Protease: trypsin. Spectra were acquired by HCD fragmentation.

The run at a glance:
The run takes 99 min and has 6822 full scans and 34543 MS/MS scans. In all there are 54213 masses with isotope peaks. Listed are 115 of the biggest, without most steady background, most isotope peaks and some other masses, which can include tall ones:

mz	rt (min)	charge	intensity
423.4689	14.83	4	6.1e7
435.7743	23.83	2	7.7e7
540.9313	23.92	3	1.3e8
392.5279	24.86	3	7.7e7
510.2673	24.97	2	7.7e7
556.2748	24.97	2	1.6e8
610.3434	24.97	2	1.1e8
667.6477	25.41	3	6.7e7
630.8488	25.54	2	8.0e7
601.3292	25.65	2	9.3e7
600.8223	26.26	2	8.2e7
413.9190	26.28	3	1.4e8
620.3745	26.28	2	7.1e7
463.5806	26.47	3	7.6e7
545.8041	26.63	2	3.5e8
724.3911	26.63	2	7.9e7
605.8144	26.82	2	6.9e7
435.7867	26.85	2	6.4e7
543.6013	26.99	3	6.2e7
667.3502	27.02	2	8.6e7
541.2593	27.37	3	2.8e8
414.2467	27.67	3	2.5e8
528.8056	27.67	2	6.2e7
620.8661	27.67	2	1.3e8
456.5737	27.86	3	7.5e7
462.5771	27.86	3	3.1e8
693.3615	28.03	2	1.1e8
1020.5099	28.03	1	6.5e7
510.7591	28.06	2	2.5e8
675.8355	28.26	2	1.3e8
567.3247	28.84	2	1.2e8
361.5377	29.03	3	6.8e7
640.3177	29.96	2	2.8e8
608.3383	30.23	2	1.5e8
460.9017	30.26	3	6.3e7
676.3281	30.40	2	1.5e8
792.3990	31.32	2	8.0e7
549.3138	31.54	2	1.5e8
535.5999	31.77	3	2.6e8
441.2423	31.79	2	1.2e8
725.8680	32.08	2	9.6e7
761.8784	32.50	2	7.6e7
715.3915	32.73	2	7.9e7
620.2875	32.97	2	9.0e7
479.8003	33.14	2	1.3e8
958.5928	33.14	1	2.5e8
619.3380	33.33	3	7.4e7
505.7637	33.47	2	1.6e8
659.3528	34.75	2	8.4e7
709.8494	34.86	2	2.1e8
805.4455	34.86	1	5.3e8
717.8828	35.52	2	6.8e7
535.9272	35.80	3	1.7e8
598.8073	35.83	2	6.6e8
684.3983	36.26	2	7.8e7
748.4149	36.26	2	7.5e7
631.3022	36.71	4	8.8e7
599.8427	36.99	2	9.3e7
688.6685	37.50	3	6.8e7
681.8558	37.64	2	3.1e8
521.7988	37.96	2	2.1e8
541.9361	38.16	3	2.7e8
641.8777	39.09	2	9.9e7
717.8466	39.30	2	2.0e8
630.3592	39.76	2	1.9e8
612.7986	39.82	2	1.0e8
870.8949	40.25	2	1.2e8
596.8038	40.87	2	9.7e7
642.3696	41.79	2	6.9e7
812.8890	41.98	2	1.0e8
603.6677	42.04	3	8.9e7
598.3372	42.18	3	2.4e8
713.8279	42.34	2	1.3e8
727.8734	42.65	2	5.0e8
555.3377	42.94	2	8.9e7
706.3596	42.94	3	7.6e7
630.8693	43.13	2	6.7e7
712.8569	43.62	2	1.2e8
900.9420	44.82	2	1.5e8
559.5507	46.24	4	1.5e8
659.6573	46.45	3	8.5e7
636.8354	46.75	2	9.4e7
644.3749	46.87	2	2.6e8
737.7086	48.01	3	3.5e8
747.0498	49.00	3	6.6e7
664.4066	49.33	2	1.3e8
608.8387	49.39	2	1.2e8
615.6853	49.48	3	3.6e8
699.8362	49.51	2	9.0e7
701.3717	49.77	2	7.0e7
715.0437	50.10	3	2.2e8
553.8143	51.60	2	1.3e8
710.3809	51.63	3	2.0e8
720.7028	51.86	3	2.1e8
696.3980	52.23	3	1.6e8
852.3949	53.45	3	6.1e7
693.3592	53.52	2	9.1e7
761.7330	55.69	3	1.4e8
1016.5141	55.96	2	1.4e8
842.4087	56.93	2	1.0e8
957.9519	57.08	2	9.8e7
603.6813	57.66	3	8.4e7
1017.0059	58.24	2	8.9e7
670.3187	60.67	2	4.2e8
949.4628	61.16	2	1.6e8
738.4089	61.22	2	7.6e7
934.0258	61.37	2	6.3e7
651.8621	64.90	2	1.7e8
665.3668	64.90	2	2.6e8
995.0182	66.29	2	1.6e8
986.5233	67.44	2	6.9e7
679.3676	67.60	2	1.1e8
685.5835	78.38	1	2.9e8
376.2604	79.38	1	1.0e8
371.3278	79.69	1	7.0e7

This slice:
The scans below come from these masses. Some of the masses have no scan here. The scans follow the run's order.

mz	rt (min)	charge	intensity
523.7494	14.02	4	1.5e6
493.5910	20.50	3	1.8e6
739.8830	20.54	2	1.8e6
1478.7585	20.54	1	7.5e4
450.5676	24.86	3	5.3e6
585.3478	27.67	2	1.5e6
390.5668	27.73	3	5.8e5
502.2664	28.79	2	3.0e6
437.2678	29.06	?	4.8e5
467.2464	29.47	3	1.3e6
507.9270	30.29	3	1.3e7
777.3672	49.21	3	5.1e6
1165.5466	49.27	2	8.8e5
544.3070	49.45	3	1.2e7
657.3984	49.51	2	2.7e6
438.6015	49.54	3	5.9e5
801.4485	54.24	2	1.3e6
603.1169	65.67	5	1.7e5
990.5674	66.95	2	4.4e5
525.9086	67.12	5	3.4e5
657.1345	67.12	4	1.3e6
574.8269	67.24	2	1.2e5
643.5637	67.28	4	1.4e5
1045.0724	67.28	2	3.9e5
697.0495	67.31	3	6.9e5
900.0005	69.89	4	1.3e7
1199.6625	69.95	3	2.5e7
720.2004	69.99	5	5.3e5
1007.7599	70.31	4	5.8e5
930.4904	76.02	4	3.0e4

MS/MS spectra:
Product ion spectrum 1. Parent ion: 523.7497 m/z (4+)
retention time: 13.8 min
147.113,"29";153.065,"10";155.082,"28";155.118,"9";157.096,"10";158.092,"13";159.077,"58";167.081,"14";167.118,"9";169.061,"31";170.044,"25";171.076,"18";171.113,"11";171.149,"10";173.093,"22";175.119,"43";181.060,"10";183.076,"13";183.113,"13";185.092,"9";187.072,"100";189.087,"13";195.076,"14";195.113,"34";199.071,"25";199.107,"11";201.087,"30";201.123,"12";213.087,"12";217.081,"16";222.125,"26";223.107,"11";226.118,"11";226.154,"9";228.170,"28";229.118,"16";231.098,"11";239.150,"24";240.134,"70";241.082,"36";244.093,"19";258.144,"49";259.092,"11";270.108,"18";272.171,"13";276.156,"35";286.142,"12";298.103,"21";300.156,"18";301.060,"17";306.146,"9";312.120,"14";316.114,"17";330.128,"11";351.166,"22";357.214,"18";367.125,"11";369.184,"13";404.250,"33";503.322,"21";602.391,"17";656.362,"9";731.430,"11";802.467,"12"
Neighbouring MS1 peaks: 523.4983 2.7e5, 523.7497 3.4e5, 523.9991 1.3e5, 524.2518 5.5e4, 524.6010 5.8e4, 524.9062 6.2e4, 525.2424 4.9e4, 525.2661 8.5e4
Interpreted peaks:
y1: 147.11
y2: 276.16
y3: 404.25
y4: 503.32
y5: 602.39
y6: 731.43
y7: 802.47
y2-H2O: 258.14
y6-H2O²⁺: 357.21
b2-H2O: 239.15
b2-NH3: 240.13
b3-NH3²⁺: 185.09
int(GEG): 244.09
int(EGE-H2O): 298.10
int(AEV): 300.16
int(EEA-H2O): 312.12
int(EGE): 316.11
int(EEA): 330.13
Rank 1: QKEGESEGEGEEAEVVKEK via the M+1 peak
How sure: fairly high, 90%

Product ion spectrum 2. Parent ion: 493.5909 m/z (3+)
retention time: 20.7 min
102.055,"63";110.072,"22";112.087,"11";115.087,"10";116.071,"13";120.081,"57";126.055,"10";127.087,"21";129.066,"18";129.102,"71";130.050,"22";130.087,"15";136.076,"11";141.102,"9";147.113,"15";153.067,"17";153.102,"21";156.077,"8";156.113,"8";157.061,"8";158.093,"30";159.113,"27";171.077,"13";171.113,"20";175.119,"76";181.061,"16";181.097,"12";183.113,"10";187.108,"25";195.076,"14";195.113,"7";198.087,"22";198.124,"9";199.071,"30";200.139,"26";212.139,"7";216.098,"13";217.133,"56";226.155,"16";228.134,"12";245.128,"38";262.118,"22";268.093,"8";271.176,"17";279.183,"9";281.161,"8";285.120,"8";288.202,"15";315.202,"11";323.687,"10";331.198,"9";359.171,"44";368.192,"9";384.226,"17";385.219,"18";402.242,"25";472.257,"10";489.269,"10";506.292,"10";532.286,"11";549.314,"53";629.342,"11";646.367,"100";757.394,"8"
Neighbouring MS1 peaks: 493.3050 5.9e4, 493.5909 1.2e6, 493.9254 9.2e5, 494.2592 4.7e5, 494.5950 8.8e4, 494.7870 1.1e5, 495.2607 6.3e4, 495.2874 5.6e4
Interpreted peaks:
y1: 175.12
y2: 288.20
y4: 549.31
y5: 646.37
y5²⁺: 323.69
b3: 315.20
b5: 489.27
y1-NH3: 158.09
y2-NH3: 271.18
y3-NH3: 385.22
y4-NH3: 532.29
y5-NH3: 629.34
y6-H2O: 757.39
b2-H2O: 198.12
b4-H2O: 384.23
int(PFN): 359.17
int(PFNL): 472.26
imm E: 102.06
imm R-NH3: 112.09
imm F: 120.08
Rank 1: KSVSSQSEPFNLR
How sure: high, 99%

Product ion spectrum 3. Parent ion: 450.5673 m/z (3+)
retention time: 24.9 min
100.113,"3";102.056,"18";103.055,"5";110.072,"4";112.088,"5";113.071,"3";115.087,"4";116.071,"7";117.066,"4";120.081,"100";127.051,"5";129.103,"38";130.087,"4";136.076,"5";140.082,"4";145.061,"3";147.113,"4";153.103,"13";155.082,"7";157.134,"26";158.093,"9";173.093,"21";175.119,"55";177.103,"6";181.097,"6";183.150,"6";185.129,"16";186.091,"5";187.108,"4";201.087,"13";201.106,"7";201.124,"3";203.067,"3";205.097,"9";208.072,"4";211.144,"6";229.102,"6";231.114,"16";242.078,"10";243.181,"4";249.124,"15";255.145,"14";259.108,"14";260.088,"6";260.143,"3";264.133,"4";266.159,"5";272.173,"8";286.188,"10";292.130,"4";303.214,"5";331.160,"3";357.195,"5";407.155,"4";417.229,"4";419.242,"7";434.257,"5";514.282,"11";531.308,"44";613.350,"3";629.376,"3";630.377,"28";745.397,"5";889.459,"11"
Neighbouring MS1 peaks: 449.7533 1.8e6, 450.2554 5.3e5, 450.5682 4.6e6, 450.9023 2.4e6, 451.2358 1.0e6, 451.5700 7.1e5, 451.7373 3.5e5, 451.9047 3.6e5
Interpreted peaks:
y1: 175.12
y2: 303.21
y3: 434.26
y4: 531.31
y4²⁺: 266.16
y5: 630.38
y6: 745.40
y8: 889.46
b2: 185.13
y1-NH3: 158.09
y2-NH3: 286.19
y3-NH3: 417.23
y4-NH3: 514.28
y5-NH3: 613.35
a2: 157.13
int(GS-CO): 117.07
int(GS-H2O): 127.05
int(GS): 145.06
int(AE-CO): 173.09
int(FG-CO): 177.10
int(AE): 201.09
int(PM-CO): 201.11
int(SD): 203.07
int(FG): 205.10
int(PM): 229.10
int(GSD-H2O): 242.08
int(GSD): 260.09
int(MK): 260.14
int(FGS): 292.13
int(PMK): 357.20
int(FGSD): 407.16
imm E: 102.06
imm R-NH3: 112.09
imm F: 120.08
Rank 1: IAEFGSDVPMKR
How sure: high, 99%

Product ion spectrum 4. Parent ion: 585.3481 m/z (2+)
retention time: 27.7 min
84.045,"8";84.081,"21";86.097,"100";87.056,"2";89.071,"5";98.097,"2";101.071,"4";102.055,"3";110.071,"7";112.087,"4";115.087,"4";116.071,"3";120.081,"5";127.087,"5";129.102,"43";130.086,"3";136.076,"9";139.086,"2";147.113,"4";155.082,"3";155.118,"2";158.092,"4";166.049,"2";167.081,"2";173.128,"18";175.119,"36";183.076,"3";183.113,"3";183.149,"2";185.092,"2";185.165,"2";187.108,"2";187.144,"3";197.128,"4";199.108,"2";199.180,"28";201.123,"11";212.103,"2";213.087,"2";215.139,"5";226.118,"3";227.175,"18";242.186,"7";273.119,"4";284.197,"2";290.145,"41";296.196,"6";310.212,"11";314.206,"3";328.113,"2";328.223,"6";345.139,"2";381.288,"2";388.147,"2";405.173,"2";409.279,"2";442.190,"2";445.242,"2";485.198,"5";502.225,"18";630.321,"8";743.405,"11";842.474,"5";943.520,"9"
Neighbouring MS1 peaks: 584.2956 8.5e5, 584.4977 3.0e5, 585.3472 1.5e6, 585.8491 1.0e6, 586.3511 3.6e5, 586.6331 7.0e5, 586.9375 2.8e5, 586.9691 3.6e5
Interpreted peaks:
y1: 175.12
y2: 290.15
y3: 405.17
y4: 502.23
y5: 630.32
y6: 743.41
y7: 842.47
y8: 943.52
b2: 227.18
b3: 328.22
y1-NH3: 158.09
y2-NH3: 273.12
y3-NH3: 388.15
y4-NH3: 485.20
b3-H2O: 310.21
b4-H2O: 409.28
a2: 199.18
int(TV-CO): 173.13
int(TV-H2O): 183.11
int(PD-CO): 185.09
int(LT-CO): 187.14
int(LT-H2O): 197.13
int(TV): 201.12
int(PD): 213.09
int(LT): 215.14
int(LK): 242.19
int(LTV-H2O): 296.20
int(LTV): 314.21
int(PDD): 328.11
imm K-NH3: 84.08
imm L/I: 86.10
imm R-NH3: 112.09
Rank 1: ILTVLKPDDR
How sure: high, 99%

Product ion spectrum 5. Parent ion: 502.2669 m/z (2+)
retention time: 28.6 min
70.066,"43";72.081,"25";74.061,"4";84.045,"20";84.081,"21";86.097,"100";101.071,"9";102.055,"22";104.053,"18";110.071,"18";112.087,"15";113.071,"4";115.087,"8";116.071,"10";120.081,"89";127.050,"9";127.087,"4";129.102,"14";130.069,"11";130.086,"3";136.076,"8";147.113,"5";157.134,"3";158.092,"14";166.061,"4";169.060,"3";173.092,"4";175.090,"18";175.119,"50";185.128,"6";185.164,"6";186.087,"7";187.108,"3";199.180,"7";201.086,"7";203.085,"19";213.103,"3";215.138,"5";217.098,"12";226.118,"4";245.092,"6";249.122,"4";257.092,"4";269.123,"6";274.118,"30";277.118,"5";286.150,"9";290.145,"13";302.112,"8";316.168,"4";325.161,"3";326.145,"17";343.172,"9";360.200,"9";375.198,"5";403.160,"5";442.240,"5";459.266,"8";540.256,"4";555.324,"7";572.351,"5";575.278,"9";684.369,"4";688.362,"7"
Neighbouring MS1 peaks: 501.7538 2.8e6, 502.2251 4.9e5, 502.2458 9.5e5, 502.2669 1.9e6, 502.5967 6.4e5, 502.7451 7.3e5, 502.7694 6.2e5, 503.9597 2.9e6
Interpreted peaks:
y1: 175.12
y3: 375.20
y5: 575.28
y6: 688.36
b2: 203.09
b3: 316.17
y1-NH3: 158.09
y2-H2O: 286.15
a2: 175.09
imm E-H2O: 84.05
imm L/I: 86.10
imm E: 102.06
imm M: 104.05
imm R-NH3: 112.09
Rank 1: MALLAEAER
How sure: high, 98%

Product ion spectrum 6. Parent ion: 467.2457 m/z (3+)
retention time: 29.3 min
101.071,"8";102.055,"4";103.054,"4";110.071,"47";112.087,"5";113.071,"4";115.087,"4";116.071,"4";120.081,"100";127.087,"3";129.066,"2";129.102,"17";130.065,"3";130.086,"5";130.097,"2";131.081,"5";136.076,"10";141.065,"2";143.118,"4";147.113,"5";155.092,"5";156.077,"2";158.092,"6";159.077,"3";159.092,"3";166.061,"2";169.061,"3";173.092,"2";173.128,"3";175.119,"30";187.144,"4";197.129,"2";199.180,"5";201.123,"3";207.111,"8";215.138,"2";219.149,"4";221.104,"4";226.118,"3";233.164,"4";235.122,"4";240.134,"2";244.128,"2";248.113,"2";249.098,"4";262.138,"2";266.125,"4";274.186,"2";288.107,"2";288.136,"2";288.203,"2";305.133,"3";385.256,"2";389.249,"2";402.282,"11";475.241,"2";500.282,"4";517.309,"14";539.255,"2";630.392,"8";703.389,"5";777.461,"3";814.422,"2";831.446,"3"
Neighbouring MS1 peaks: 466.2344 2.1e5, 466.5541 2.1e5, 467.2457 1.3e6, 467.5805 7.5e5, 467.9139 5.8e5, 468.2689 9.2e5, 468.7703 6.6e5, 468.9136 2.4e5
Interpreted peaks:
y1: 175.12
y2: 288.20
y3: 389.25
y4: 517.31
y5: 703.39
y6: 831.45
y1-NH3: 158.09
y4-NH3: 500.28
y6-NH3: 814.42
a2: 219.15
int(TL-CO): 187.14
int(TL-H2O): 197.13
int(TL): 215.14
int(QH): 266.13
imm Q: 101.07
imm H: 110.07
imm R-NH3: 112.09
imm F: 120.08
imm W: 159.09
Rank 1: VFGQHQWQTLR
How sure: high, 99%

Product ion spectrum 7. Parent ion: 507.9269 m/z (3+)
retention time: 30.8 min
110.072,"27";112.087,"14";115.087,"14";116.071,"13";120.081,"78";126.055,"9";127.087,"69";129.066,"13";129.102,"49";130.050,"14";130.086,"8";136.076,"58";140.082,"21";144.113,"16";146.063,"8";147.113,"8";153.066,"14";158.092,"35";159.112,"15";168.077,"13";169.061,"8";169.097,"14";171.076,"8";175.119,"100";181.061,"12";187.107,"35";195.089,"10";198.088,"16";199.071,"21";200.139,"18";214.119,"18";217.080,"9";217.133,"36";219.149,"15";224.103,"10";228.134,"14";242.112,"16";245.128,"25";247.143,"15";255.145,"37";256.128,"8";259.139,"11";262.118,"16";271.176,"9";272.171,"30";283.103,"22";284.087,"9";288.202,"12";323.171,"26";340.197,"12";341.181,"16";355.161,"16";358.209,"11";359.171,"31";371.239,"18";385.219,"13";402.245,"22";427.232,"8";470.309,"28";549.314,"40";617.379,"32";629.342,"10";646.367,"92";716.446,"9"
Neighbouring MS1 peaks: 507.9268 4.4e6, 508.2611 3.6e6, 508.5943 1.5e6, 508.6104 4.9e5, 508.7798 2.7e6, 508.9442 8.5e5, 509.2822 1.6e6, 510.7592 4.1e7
Compared with scan 2, the neutral mass is about 43.01 Da heavier. The peaks in common include scan 2's y1, y2, y4 and y5. Moved by the same mass: scan 2's b3 to 358.21.
Interpreted peaks:
y1: 175.12
y2: 288.20
y3: 402.25
y4: 549.31
y5: 646.37
b2: 259.14
b3: 358.21
y1-NH3: 158.09
y2-NH3: 271.18
y3-NH3: 385.22
y5-NH3: 629.34
b2-NH3: 242.11
b3-H2O: 340.20
b3-NH3: 341.18
b4-H2O: 427.23
b4-H2O²⁺: 214.12
a1: 144.11
int(PFN): 359.17
imm R-NH3: 112.09
imm F: 120.08
Rank 1: K(carb)SVSSQSEPFNLR
How sure: low, 60%
Alternatives: (carb)-KSVSSQSEPFNLR (very low, 25%)
These differ only in where the modification sits.

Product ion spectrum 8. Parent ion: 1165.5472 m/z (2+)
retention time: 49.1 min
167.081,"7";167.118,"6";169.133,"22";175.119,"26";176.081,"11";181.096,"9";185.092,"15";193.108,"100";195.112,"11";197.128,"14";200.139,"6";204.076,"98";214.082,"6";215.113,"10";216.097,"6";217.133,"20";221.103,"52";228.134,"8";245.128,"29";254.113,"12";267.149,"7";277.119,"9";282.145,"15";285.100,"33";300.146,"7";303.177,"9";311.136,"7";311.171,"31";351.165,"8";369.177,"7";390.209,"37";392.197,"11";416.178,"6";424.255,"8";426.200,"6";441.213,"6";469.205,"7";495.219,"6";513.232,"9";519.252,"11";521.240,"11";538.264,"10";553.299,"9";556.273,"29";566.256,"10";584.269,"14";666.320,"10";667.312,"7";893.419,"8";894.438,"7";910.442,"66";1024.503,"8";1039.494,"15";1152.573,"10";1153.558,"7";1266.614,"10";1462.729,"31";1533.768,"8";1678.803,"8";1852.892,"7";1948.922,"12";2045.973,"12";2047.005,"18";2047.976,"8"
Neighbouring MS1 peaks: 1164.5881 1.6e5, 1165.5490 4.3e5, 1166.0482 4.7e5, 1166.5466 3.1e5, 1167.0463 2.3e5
Interpreted peaks:
y1: 175.12
y3: 303.18
y4: 390.21
y5: 519.25
y6: 666.32
y8: 910.44
y10: 1152.57
y11: 1266.61
y13: 1462.73
y14: 1533.77
y19: 1948.92
y20: 2045.97
b2: 285.10
y2-NH3: 215.11
y8-NH3: 893.42
b2-CH4SO: 221.10
int(GSA): 216.10
int(PPS): 282.15
int(PVN): 311.17
int(PPSS): 369.18
int(PFF): 392.20
int(PSSGS): 416.18
int(PVNL): 424.26
int(PPSSG): 426.20
int(PPSSGS): 513.23
int(EPFF): 521.24
int(PVNLE): 553.30
Rank 1: HM(ox)PPSSGSAPVNLEPFFESAGR
How sure: fairly high, 90%
Alternatives: H(ox)MPPSSGSAPVNLEPFFESAGR (very low, 5%)
These differ only in where the modification sits.

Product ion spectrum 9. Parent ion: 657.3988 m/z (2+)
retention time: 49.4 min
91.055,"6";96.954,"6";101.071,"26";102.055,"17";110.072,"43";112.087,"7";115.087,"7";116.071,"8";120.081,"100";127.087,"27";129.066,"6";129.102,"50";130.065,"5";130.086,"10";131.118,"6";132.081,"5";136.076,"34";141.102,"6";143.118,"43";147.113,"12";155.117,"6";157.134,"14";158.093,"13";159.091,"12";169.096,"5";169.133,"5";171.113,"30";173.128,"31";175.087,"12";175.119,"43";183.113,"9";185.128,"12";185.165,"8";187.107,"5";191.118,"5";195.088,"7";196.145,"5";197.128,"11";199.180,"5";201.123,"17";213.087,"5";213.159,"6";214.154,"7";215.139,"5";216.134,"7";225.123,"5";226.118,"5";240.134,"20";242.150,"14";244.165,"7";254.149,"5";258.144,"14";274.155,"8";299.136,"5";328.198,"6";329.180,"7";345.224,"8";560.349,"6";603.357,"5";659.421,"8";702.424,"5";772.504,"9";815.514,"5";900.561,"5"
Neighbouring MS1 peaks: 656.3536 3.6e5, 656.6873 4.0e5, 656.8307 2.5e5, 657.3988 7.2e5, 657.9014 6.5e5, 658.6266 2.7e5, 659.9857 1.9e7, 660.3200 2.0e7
Interpreted peaks:
y1: 175.12
y3: 345.22
y5: 603.36
y6: 702.42
y7: 815.51
b2: 171.11
b3: 258.14
y1-NH3: 158.09
y3-NH3: 328.20
b3-H2O: 240.13
a2: 143.12
int(SLQ): 329.18
imm Q: 101.07
imm R-NH3: 112.09
Rank 1: GLSLQLVSK(carb)GIR
How sure: medium, 65%

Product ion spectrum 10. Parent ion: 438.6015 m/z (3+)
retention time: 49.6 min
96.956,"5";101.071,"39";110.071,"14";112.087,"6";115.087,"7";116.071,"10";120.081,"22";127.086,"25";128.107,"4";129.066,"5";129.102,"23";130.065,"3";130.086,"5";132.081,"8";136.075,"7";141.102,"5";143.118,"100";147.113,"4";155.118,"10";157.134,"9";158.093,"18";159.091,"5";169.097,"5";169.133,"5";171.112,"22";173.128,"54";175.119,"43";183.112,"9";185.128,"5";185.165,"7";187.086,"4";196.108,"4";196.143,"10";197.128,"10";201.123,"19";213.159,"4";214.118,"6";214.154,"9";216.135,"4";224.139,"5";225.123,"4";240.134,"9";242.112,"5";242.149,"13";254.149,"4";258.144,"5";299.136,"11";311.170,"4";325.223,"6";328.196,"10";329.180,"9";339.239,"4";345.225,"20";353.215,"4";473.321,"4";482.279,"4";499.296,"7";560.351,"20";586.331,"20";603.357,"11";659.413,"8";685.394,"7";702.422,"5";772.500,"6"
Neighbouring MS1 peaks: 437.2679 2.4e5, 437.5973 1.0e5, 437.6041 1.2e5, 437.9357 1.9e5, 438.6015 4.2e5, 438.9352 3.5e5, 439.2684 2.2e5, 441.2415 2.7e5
Interpreted peaks: -
Rank 1: no reliable match

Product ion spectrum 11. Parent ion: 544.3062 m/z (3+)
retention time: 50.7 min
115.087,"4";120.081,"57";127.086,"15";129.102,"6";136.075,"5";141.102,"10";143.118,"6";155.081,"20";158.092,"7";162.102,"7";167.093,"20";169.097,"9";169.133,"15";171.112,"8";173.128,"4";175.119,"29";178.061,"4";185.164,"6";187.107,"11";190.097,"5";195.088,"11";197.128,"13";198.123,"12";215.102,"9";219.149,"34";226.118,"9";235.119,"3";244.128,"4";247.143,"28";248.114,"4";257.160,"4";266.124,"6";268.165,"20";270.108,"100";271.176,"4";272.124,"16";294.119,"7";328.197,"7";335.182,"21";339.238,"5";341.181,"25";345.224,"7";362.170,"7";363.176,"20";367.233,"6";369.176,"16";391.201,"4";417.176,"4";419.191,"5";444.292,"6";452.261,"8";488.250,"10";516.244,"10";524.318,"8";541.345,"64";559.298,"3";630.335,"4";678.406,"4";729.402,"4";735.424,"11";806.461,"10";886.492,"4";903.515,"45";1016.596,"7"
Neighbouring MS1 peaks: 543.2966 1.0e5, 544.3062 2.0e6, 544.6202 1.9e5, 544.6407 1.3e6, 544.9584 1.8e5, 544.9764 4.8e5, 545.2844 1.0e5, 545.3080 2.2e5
Interpreted peaks:
y1: 175.12
b2: 171.11
b3: 268.17
b8: 678.41
b10: 806.46
b11: 903.52
b11²⁺: 452.26
y1-NH3: 158.09
b11-NH3: 886.49
a2: 143.12
Rank 1: GLPGAPGKAGPVGPKGDR
How sure: fairly high, 90%

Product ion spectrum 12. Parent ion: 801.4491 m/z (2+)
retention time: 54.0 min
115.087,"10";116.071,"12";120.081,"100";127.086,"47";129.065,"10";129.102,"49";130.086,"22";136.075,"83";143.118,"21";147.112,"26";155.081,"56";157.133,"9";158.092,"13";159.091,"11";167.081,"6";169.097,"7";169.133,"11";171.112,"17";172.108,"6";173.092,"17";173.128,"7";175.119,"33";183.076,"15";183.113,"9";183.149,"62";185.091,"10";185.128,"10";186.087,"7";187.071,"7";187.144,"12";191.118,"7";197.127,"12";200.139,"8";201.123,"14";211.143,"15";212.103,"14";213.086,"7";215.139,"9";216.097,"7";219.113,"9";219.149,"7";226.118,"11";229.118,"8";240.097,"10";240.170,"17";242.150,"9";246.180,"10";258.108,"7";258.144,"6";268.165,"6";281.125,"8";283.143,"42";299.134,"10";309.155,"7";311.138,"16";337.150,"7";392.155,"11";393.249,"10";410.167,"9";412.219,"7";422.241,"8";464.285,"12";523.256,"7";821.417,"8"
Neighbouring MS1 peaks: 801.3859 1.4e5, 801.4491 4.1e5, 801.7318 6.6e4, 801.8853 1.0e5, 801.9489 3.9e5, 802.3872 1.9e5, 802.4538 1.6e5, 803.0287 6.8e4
Interpreted peaks:
y1: 147.11
y2: 246.18
y3: 393.25
y4: 464.29
b3: 258.11
y1-H2O: 129.10
y1-NH3: 130.09
b2-H2O: 183.08
b3-H2O: 240.10
b4-H2O: 337.15
a2: 173.09
int(GGT): 216.10
int(AGP): 226.12
int(GPI): 268.17
imm F: 120.08
Rank 1: EAGPIQGGTTIIAFVK
How sure: medium, 80%

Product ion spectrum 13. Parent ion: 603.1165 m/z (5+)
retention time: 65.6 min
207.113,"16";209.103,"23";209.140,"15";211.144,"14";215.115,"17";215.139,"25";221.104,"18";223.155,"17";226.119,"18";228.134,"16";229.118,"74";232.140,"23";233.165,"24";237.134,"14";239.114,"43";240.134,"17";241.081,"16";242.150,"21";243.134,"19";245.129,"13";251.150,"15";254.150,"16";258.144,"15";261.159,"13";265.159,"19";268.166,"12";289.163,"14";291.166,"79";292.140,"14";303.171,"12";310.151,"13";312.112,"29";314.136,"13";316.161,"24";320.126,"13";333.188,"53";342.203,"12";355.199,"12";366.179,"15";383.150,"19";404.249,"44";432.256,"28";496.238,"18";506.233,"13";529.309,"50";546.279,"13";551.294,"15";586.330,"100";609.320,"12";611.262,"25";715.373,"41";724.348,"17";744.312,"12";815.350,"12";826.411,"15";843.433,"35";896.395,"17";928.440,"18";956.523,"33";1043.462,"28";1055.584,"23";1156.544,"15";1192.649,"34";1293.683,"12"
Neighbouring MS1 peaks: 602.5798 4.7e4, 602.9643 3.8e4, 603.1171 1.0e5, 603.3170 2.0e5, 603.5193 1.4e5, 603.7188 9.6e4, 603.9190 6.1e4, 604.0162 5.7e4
Interpreted peaks:
y2: 232.14
y3: 333.19
y4: 432.26
y5: 529.31
y5²⁺: 265.16
y6: 586.33
y7: 715.37
y8: 843.43
y9: 956.52
y10: 1055.58
y11: 1192.65
y12: 1293.68
b2: 229.12
b3: 342.20
b6: 724.35
b10: 1156.54
y2-NH3: 215.12
y3-NH3: 316.16
y8-NH3: 826.41
b9-H2O²⁺: 496.24
int(AH): 209.10
int(HV-CO): 209.14
int(HT-H2O): 221.10
int(HI-CO): 223.16
int(FI-CO): 233.17
int(HV): 237.13
int(HT): 239.11
int(VTG-H2O): 240.13
int(LQ): 242.15
int(HI): 251.15
int(GPV): 254.15
int(VTG): 258.14
int(FI): 261.16
int(AHT-H2O): 292.14
int(AHT): 310.15
int(C(pam)H): 312.11
int(DGF): 320.13
int(GPVT): 355.20
int(HID): 366.18
int(AC(pam)H): 383.15
Rank 1: IDLAC(pam)HIDGFIAAVAHTHVLQEGPVTGR
How sure: medium, 70%

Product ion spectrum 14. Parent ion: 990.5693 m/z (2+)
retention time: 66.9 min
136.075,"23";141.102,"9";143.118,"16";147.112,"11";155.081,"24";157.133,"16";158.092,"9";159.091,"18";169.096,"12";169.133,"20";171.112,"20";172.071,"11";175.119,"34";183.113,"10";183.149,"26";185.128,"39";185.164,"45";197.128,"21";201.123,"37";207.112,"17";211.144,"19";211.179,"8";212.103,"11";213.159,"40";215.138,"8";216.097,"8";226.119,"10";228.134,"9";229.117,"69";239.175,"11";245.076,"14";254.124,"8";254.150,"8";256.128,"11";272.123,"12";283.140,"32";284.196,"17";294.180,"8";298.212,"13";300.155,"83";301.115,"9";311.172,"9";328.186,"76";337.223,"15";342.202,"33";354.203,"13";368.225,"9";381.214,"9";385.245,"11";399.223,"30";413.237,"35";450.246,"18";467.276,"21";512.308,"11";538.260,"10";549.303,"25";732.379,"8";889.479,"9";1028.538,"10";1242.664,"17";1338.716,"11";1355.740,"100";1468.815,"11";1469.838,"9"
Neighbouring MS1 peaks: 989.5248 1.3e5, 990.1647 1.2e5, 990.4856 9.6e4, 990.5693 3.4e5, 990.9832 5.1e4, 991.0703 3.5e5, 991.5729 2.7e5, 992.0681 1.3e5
Interpreted peaks:
y8: 889.48
y12: 1355.74
y13: 1468.82
b2: 213.16
b3: 328.19
b5: 512.31
y12-NH3: 1338.72
b14-NH3: 1469.84
a2: 185.16
int(PGQ): 283.14
int(LAI): 298.21
int(DLA): 300.16
int(PVN): 311.17
int(LDL): 342.20
int(LDLA): 413.24
Rank 1: VLDLAIPVNRPGQLQSFL
How sure: very low, 15%
Alternatives: VLDLAIPVNRPGQIQSFL (very low, 15%); VLDLALPVNRPGQLQSFL (very low, 15%)
The sequence fits with Ile and with Leu.

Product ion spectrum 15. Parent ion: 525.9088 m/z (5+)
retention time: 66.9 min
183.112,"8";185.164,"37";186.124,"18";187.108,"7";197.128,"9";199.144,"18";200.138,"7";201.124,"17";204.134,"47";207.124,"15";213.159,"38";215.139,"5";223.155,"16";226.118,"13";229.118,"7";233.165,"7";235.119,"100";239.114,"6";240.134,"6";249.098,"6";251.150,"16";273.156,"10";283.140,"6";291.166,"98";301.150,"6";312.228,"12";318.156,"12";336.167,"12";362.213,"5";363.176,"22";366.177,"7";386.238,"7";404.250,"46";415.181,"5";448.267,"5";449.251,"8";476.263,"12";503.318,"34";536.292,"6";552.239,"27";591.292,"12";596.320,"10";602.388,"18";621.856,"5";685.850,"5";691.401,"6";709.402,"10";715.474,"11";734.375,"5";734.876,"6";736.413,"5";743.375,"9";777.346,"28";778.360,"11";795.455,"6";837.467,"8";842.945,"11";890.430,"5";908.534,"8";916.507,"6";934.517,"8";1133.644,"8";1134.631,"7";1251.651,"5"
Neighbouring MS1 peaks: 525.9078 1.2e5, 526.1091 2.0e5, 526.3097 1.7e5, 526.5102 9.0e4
Interpreted peaks:
y2: 204.13
y3: 291.17
y4: 404.25
y5: 503.32
y6: 602.39
y7: 715.47
b2: 200.14
b7: 795.46
b8: 908.53
b10: 1133.64
b15²⁺: 842.95
y2-H2O: 186.12
y2-NH3: 187.11
y3-H2O: 273.16
y4-H2O: 386.24
b2-NH3: 183.11
int(LVV): 312.23
int(PHT-H2O): 318.16
int(PHT): 336.17
int(PQH): 363.18
int(HID): 366.18
int(IDAD): 415.18
int(PHTI): 449.25
int(LPQH): 476.26
int(PHTIF): 596.32
int(PHTIFL): 709.40
Rank 1: AKPHTIFLPQHIDADLILVVLSGK
How sure: fairly high, 90%

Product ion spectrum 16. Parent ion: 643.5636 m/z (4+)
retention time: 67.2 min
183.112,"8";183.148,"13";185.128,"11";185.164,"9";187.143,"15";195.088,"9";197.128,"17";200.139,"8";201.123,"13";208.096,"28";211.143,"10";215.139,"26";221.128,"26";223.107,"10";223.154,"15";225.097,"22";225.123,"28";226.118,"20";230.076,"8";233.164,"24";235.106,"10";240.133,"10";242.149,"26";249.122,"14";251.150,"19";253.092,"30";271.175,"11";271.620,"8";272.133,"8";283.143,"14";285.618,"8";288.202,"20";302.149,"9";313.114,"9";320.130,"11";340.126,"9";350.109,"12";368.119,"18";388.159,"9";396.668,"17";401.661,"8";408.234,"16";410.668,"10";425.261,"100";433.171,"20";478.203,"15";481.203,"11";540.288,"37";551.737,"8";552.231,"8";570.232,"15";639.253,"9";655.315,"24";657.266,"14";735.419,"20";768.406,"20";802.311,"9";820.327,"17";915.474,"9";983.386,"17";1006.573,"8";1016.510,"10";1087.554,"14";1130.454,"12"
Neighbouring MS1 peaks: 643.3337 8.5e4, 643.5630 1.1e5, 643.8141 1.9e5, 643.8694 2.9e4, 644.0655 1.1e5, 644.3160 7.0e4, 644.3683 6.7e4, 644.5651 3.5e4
Interpreted peaks:
y2: 288.20
y3: 425.26
y4: 540.29
y5: 655.32
y6: 768.41
y7: 915.47
y8: 1016.51
y9: 1087.55
b2: 242.15
y2-NH3: 271.18
y3-NH3: 408.23
b2-NH3: 225.12
int(DHS): 340.13
int(DDH): 368.12
int(HSY): 388.16
int(PGYD): 433.17
int(IDDH): 481.20
int(PGYDH): 570.23
int(PGYDHS): 657.27
Rank 1: LQPGYDHSYYFIATFIDDHIR
How sure: fairly high, 90%

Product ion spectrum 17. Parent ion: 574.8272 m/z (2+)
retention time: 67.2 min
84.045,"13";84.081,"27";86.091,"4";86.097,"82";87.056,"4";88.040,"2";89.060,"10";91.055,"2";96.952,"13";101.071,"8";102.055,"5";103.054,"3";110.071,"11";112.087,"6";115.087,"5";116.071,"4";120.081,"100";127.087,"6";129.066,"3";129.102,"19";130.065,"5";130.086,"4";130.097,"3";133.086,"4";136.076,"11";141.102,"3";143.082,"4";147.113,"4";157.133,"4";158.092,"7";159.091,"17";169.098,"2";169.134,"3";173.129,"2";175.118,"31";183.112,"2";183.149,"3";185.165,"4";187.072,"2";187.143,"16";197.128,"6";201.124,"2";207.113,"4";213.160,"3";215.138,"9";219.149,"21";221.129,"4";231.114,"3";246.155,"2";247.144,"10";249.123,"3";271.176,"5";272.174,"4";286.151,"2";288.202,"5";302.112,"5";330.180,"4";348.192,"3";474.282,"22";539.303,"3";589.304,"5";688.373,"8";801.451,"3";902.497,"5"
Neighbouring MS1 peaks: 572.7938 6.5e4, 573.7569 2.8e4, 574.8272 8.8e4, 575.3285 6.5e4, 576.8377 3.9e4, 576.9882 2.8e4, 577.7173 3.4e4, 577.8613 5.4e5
Interpreted peaks:
y1: 175.12
y2: 288.20
y3: 474.28
y4: 589.30
y5: 688.37
y6: 801.45
y7: 902.50
b2: 247.14
b3: 348.19
y1-NH3: 158.09
y2-NH3: 271.18
y4-H2O²⁺: 286.15
b3-H2O: 330.18
a2: 219.15
int(IV-CO): 185.17
int(TI-CO): 187.14
int(TI-H2O): 197.13
int(IV): 213.16
int(TI): 215.14
int(FT-CO): 221.13
int(FT-H2O): 231.11
int(FT): 249.12
int(DW): 302.11
imm L/I: 86.10
imm D: 88.04
imm R-NH3: 112.09
imm F: 120.08
imm W: 159.09
Rank 1: VFTIVDWLR
How sure: high, 99%

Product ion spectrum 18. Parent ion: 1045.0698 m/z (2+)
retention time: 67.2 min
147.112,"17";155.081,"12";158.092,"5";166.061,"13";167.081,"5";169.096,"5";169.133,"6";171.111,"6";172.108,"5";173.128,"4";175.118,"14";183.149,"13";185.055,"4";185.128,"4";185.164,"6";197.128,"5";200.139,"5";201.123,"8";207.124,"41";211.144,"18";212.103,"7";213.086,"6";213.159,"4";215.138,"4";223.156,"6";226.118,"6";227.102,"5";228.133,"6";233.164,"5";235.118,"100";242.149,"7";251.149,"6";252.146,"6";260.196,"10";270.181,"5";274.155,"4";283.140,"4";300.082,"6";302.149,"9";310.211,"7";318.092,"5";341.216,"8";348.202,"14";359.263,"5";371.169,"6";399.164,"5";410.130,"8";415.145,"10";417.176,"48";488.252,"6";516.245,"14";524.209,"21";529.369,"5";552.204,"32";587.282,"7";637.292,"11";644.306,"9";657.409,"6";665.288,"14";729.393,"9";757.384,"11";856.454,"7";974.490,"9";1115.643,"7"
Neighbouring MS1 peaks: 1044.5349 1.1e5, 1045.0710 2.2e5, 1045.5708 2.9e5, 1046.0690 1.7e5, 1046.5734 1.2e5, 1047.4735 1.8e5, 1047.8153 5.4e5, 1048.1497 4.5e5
Interpreted peaks:
y1: 147.11
y2: 260.20
y3: 359.26
y5: 529.37
y11: 1115.64
b3: 318.09
b4: 415.15
b5: 552.20
b6: 665.29
b9: 974.49
b2-H2O: 185.06
b3-H2O: 300.08
a5: 524.21
a6: 637.29
Rank 1: DSDPHLPIVPGFDVAGIVIK
How sure: fairly high, 90%

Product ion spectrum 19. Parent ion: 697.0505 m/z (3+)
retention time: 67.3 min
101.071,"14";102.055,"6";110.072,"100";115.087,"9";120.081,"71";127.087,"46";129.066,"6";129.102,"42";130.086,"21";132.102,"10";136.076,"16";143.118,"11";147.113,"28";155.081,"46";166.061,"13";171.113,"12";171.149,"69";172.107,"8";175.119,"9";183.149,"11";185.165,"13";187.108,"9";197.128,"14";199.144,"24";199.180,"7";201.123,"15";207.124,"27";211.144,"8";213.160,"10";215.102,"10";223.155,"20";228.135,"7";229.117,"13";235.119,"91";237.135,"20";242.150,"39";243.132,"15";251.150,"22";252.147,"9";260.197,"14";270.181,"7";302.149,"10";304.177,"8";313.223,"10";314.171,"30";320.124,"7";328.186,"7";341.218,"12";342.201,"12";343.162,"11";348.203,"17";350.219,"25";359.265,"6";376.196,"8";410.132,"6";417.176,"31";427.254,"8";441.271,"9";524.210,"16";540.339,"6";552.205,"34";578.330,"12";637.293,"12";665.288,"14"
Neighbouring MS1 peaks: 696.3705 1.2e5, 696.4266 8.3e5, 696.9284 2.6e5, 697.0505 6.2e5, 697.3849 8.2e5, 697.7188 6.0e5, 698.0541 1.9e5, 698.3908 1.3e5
Same neutral mass as scan 18, in a different charge state and at about the same time. Shared peaks include that scan's b5, b6, y1, y2 and y3.
Interpreted peaks:
y1: 147.11
y2: 260.20
y3: 359.27
b5: 552.21
b6: 665.29
y1-H2O: 129.10
y1-NH3: 130.09
a5: 524.21
a6: 637.29
int(VAG): 228.14
int(AGI): 242.15
int(GIV): 270.18
int(PGF): 302.15
int(GFD): 320.12
int(VAGI): 341.22
int(DVAG): 343.16
int(PHL): 348.20
int(PGFD): 417.18
imm H: 110.07
imm F: 120.08
Rank 1: DSDPHLPIVPGFDVAGIVIK
How sure: fairly high, 90%

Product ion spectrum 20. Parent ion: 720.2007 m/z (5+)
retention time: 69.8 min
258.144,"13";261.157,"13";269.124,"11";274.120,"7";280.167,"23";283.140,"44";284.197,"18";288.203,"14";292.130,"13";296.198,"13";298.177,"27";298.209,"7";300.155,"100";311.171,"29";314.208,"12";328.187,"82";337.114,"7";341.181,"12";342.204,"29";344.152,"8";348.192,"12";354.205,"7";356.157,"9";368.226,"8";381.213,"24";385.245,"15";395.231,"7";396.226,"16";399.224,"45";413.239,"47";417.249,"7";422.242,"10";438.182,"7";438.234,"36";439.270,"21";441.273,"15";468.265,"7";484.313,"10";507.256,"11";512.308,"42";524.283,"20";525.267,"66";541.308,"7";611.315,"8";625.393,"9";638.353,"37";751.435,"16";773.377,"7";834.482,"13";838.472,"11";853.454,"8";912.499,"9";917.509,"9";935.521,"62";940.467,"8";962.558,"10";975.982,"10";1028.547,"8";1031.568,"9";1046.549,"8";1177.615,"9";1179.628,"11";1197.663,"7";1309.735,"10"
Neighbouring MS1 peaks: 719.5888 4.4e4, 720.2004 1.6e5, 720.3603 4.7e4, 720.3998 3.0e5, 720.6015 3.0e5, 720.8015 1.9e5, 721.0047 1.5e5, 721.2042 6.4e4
Interpreted peaks:
y3: 381.21
y4: 438.23
y5: 525.27
y6: 638.35
y7: 751.44
y8: 838.47
y9: 935.52
y9²⁺: 468.27
y11: 1177.62
b3: 328.19
b4: 441.27
b5: 512.31
b6: 625.39
y5-H2O: 507.26
y6-NH3²⁺: 311.17
y9-H2O: 917.51
y10-NH3: 1046.55
a5: 484.31
int(LSG): 258.14
int(SGF-H2O): 274.12
int(PSL-H2O): 280.17
int(PGQ): 283.14
int(SGF): 292.13
int(LLS-H2O): 296.20
int(PSL): 298.18
int(DLA): 300.16
int(LLS): 314.21
int(LDL): 342.20
int(SFL): 348.19
int(PGQL): 396.23
int(LDLA): 413.24
int(PVNK): 439.27
int(PGQLQ): 524.28
int(PGQLQS): 611.32
Rank 1: VLDLAIPVNKPGQLQSFLLSGTQNQPSLLSGFSK
How sure: fairly high, 90%

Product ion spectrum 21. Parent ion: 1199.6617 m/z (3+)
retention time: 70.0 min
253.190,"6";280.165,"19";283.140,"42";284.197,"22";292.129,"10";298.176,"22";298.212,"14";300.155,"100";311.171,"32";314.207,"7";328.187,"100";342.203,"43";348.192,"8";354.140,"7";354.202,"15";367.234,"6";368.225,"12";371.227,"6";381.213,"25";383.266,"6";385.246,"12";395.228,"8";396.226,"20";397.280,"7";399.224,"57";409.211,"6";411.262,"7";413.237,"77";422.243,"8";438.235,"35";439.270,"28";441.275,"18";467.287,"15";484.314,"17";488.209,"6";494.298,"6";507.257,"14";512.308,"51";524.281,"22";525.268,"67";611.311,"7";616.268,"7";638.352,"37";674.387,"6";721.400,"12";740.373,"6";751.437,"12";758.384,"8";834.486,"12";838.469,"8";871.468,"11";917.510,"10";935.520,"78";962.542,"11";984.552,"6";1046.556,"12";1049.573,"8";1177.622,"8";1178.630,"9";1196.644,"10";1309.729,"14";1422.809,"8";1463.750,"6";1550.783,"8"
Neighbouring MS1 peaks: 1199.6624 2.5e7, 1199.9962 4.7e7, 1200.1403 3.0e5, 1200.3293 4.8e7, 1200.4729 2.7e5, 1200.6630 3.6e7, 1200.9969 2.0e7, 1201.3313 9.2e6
The same neutral mass as scan 20, at another charge and at about the same time. Recurring here: scan 20's y3, y4, y5, y6, y7, y8, y9 and y11.
Interpreted peaks:
y3: 381.21
y4: 438.24
y5: 525.27
y6: 638.35
y7: 751.44
y8: 838.47
y9: 935.52
y11: 1177.62
y14: 1463.75
y15: 1550.78
b3: 328.19
b4: 441.28
b5: 512.31
y5-H2O: 507.26
y9-H2O: 917.51
y10-NH3: 1046.56
b5-H2O: 494.30
a5: 484.31
int(PSL-H2O): 280.17
int(PGQ): 283.14
int(SGF): 292.13
int(PSL): 298.18
int(LAI): 298.21
int(DLA): 300.16
int(PVN): 311.17
int(LLS): 314.21
int(LDL): 342.20
int(SFL): 348.19
int(LLSG): 371.23
int(PGQL): 396.23
int(PSLL): 411.26
int(LDLA): 413.24
int(PVNK): 439.27
int(PGQLQ): 524.28
int(PGQLQS): 611.31
y11+i: 1178.63
Rank 1: VLDLAIPVNKPGQLQSFLLSGTQNQPSLLSGFSK
How sure: fairly high, 90%

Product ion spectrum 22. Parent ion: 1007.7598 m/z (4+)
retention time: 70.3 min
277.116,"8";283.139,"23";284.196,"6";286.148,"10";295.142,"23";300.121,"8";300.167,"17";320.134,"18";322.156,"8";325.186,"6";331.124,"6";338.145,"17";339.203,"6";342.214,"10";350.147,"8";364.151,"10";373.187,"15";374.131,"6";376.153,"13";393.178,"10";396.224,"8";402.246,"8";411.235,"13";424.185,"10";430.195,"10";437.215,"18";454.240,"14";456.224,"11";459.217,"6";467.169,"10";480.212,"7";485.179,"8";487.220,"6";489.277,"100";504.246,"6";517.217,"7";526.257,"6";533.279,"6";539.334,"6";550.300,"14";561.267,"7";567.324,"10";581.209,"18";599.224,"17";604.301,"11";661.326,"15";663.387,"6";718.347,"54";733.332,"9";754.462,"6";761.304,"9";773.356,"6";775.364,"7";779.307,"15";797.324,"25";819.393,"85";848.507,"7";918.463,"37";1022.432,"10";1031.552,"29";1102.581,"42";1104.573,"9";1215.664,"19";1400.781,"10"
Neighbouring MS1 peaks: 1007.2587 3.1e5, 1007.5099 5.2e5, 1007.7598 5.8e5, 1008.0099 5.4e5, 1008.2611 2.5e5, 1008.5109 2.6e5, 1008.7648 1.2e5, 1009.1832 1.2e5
Interpreted peaks:
y4: 402.25
y5: 489.28
y6: 604.30
y7: 661.33
y8: 718.35
y9: 819.39
y11: 1031.55
y12: 1102.58
b8-H2O²⁺: 459.22
int(AVI): 284.20
int(TGGD): 331.12
int(LPQ): 339.20
int(PQF): 373.19
int(PDY): 376.15
int(PDYK): 504.25
Rank 1: EHVM(ox)DPLPQFTC(cam)PDYKPSNKLQGKVAVITGGDSGIGR
How sure: low, 55%

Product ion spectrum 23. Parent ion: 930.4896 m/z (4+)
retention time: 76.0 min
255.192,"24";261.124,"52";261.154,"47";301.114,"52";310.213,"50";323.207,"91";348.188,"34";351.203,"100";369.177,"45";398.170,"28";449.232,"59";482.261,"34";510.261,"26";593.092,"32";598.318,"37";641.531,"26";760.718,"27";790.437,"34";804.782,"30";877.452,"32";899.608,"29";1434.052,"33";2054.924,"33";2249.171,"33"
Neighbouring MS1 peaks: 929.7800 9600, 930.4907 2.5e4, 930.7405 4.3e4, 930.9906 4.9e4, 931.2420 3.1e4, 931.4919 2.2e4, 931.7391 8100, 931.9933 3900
Interpreted peaks:
y2: 261.15
y3: 348.19
y4: 449.23
y7: 790.44
y8: 877.45
b3: 301.11
b6: 598.32
b5-NH3: 510.26
int(PLV): 310.21
int(PPGV): 351.20
Rank 1: QGDLIAIPPGVPYWTYNYGNTPLVIVSLLDTSNK
How sure: low, 60%

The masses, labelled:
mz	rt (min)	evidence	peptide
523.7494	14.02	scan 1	QKEGESEGEGEEAEVVKEK via the M+1 peak
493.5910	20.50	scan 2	KSVSSQSEPFNLR
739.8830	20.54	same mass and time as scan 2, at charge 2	KSVSSQSEPFNLR
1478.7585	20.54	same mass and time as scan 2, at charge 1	KSVSSQSEPFNLR
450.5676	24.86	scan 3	IAEFGSDVPMKR
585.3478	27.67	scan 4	ILTVLKPDDR
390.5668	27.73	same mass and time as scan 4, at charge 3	ILTVLKPDDR
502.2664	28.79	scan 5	MALLAEAER
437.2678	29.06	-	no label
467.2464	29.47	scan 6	VFGQHQWQTLR
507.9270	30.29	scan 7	K(carb)SVSSQSEPFNLR (site uncertain)
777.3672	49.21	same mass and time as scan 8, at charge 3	HM(ox)PPSSGSAPVNLEPFFESAGR (site uncertain)
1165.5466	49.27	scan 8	HM(ox)PPSSGSAPVNLEPFFESAGR (site uncertain)
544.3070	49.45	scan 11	GLPGAPGKAGPVGPKGDR
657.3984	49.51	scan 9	GLSLQLVSK(carb)GIR (uncertain)
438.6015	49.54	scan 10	no label
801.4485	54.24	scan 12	EAGPIQGGTTIIAFVK (uncertain)
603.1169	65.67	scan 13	IDLAC(pam)HIDGFIAAVAHTHVLQEGPVTGR (uncertain)
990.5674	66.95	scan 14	VLDLAIPVNRPGQLQSFL (only a guess)
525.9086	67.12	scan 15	AKPHTIFLPQHIDADLILVVLSGK
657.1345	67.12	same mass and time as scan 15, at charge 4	AKPHTIFLPQHIDADLILVVLSGK
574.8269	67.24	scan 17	VFTIVDWLR
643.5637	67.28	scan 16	LQPGYDHSYYFIATFIDDHIR
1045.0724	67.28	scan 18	DSDPHLPIVPGFDVAGIVIK
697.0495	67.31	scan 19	DSDPHLPIVPGFDVAGIVIK
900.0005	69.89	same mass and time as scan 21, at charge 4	VLDLAIPVNKPGQLQSFLLSGTQNQPSLLSGFSK
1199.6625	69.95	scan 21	VLDLAIPVNKPGQLQSFLLSGTQNQPSLLSGFSK
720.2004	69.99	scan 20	VLDLAIPVNKPGQLQSFLLSGTQNQPSLLSGFSK
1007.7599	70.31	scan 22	EHVM(ox)DPLPQFTC(cam)PDYKPSNKLQGKVAVITGGDSGIGR (uncertain)
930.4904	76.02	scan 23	QGDLIAIPPGVPYWTYNYGNTPLVIVSLLDTSNK (uncertain)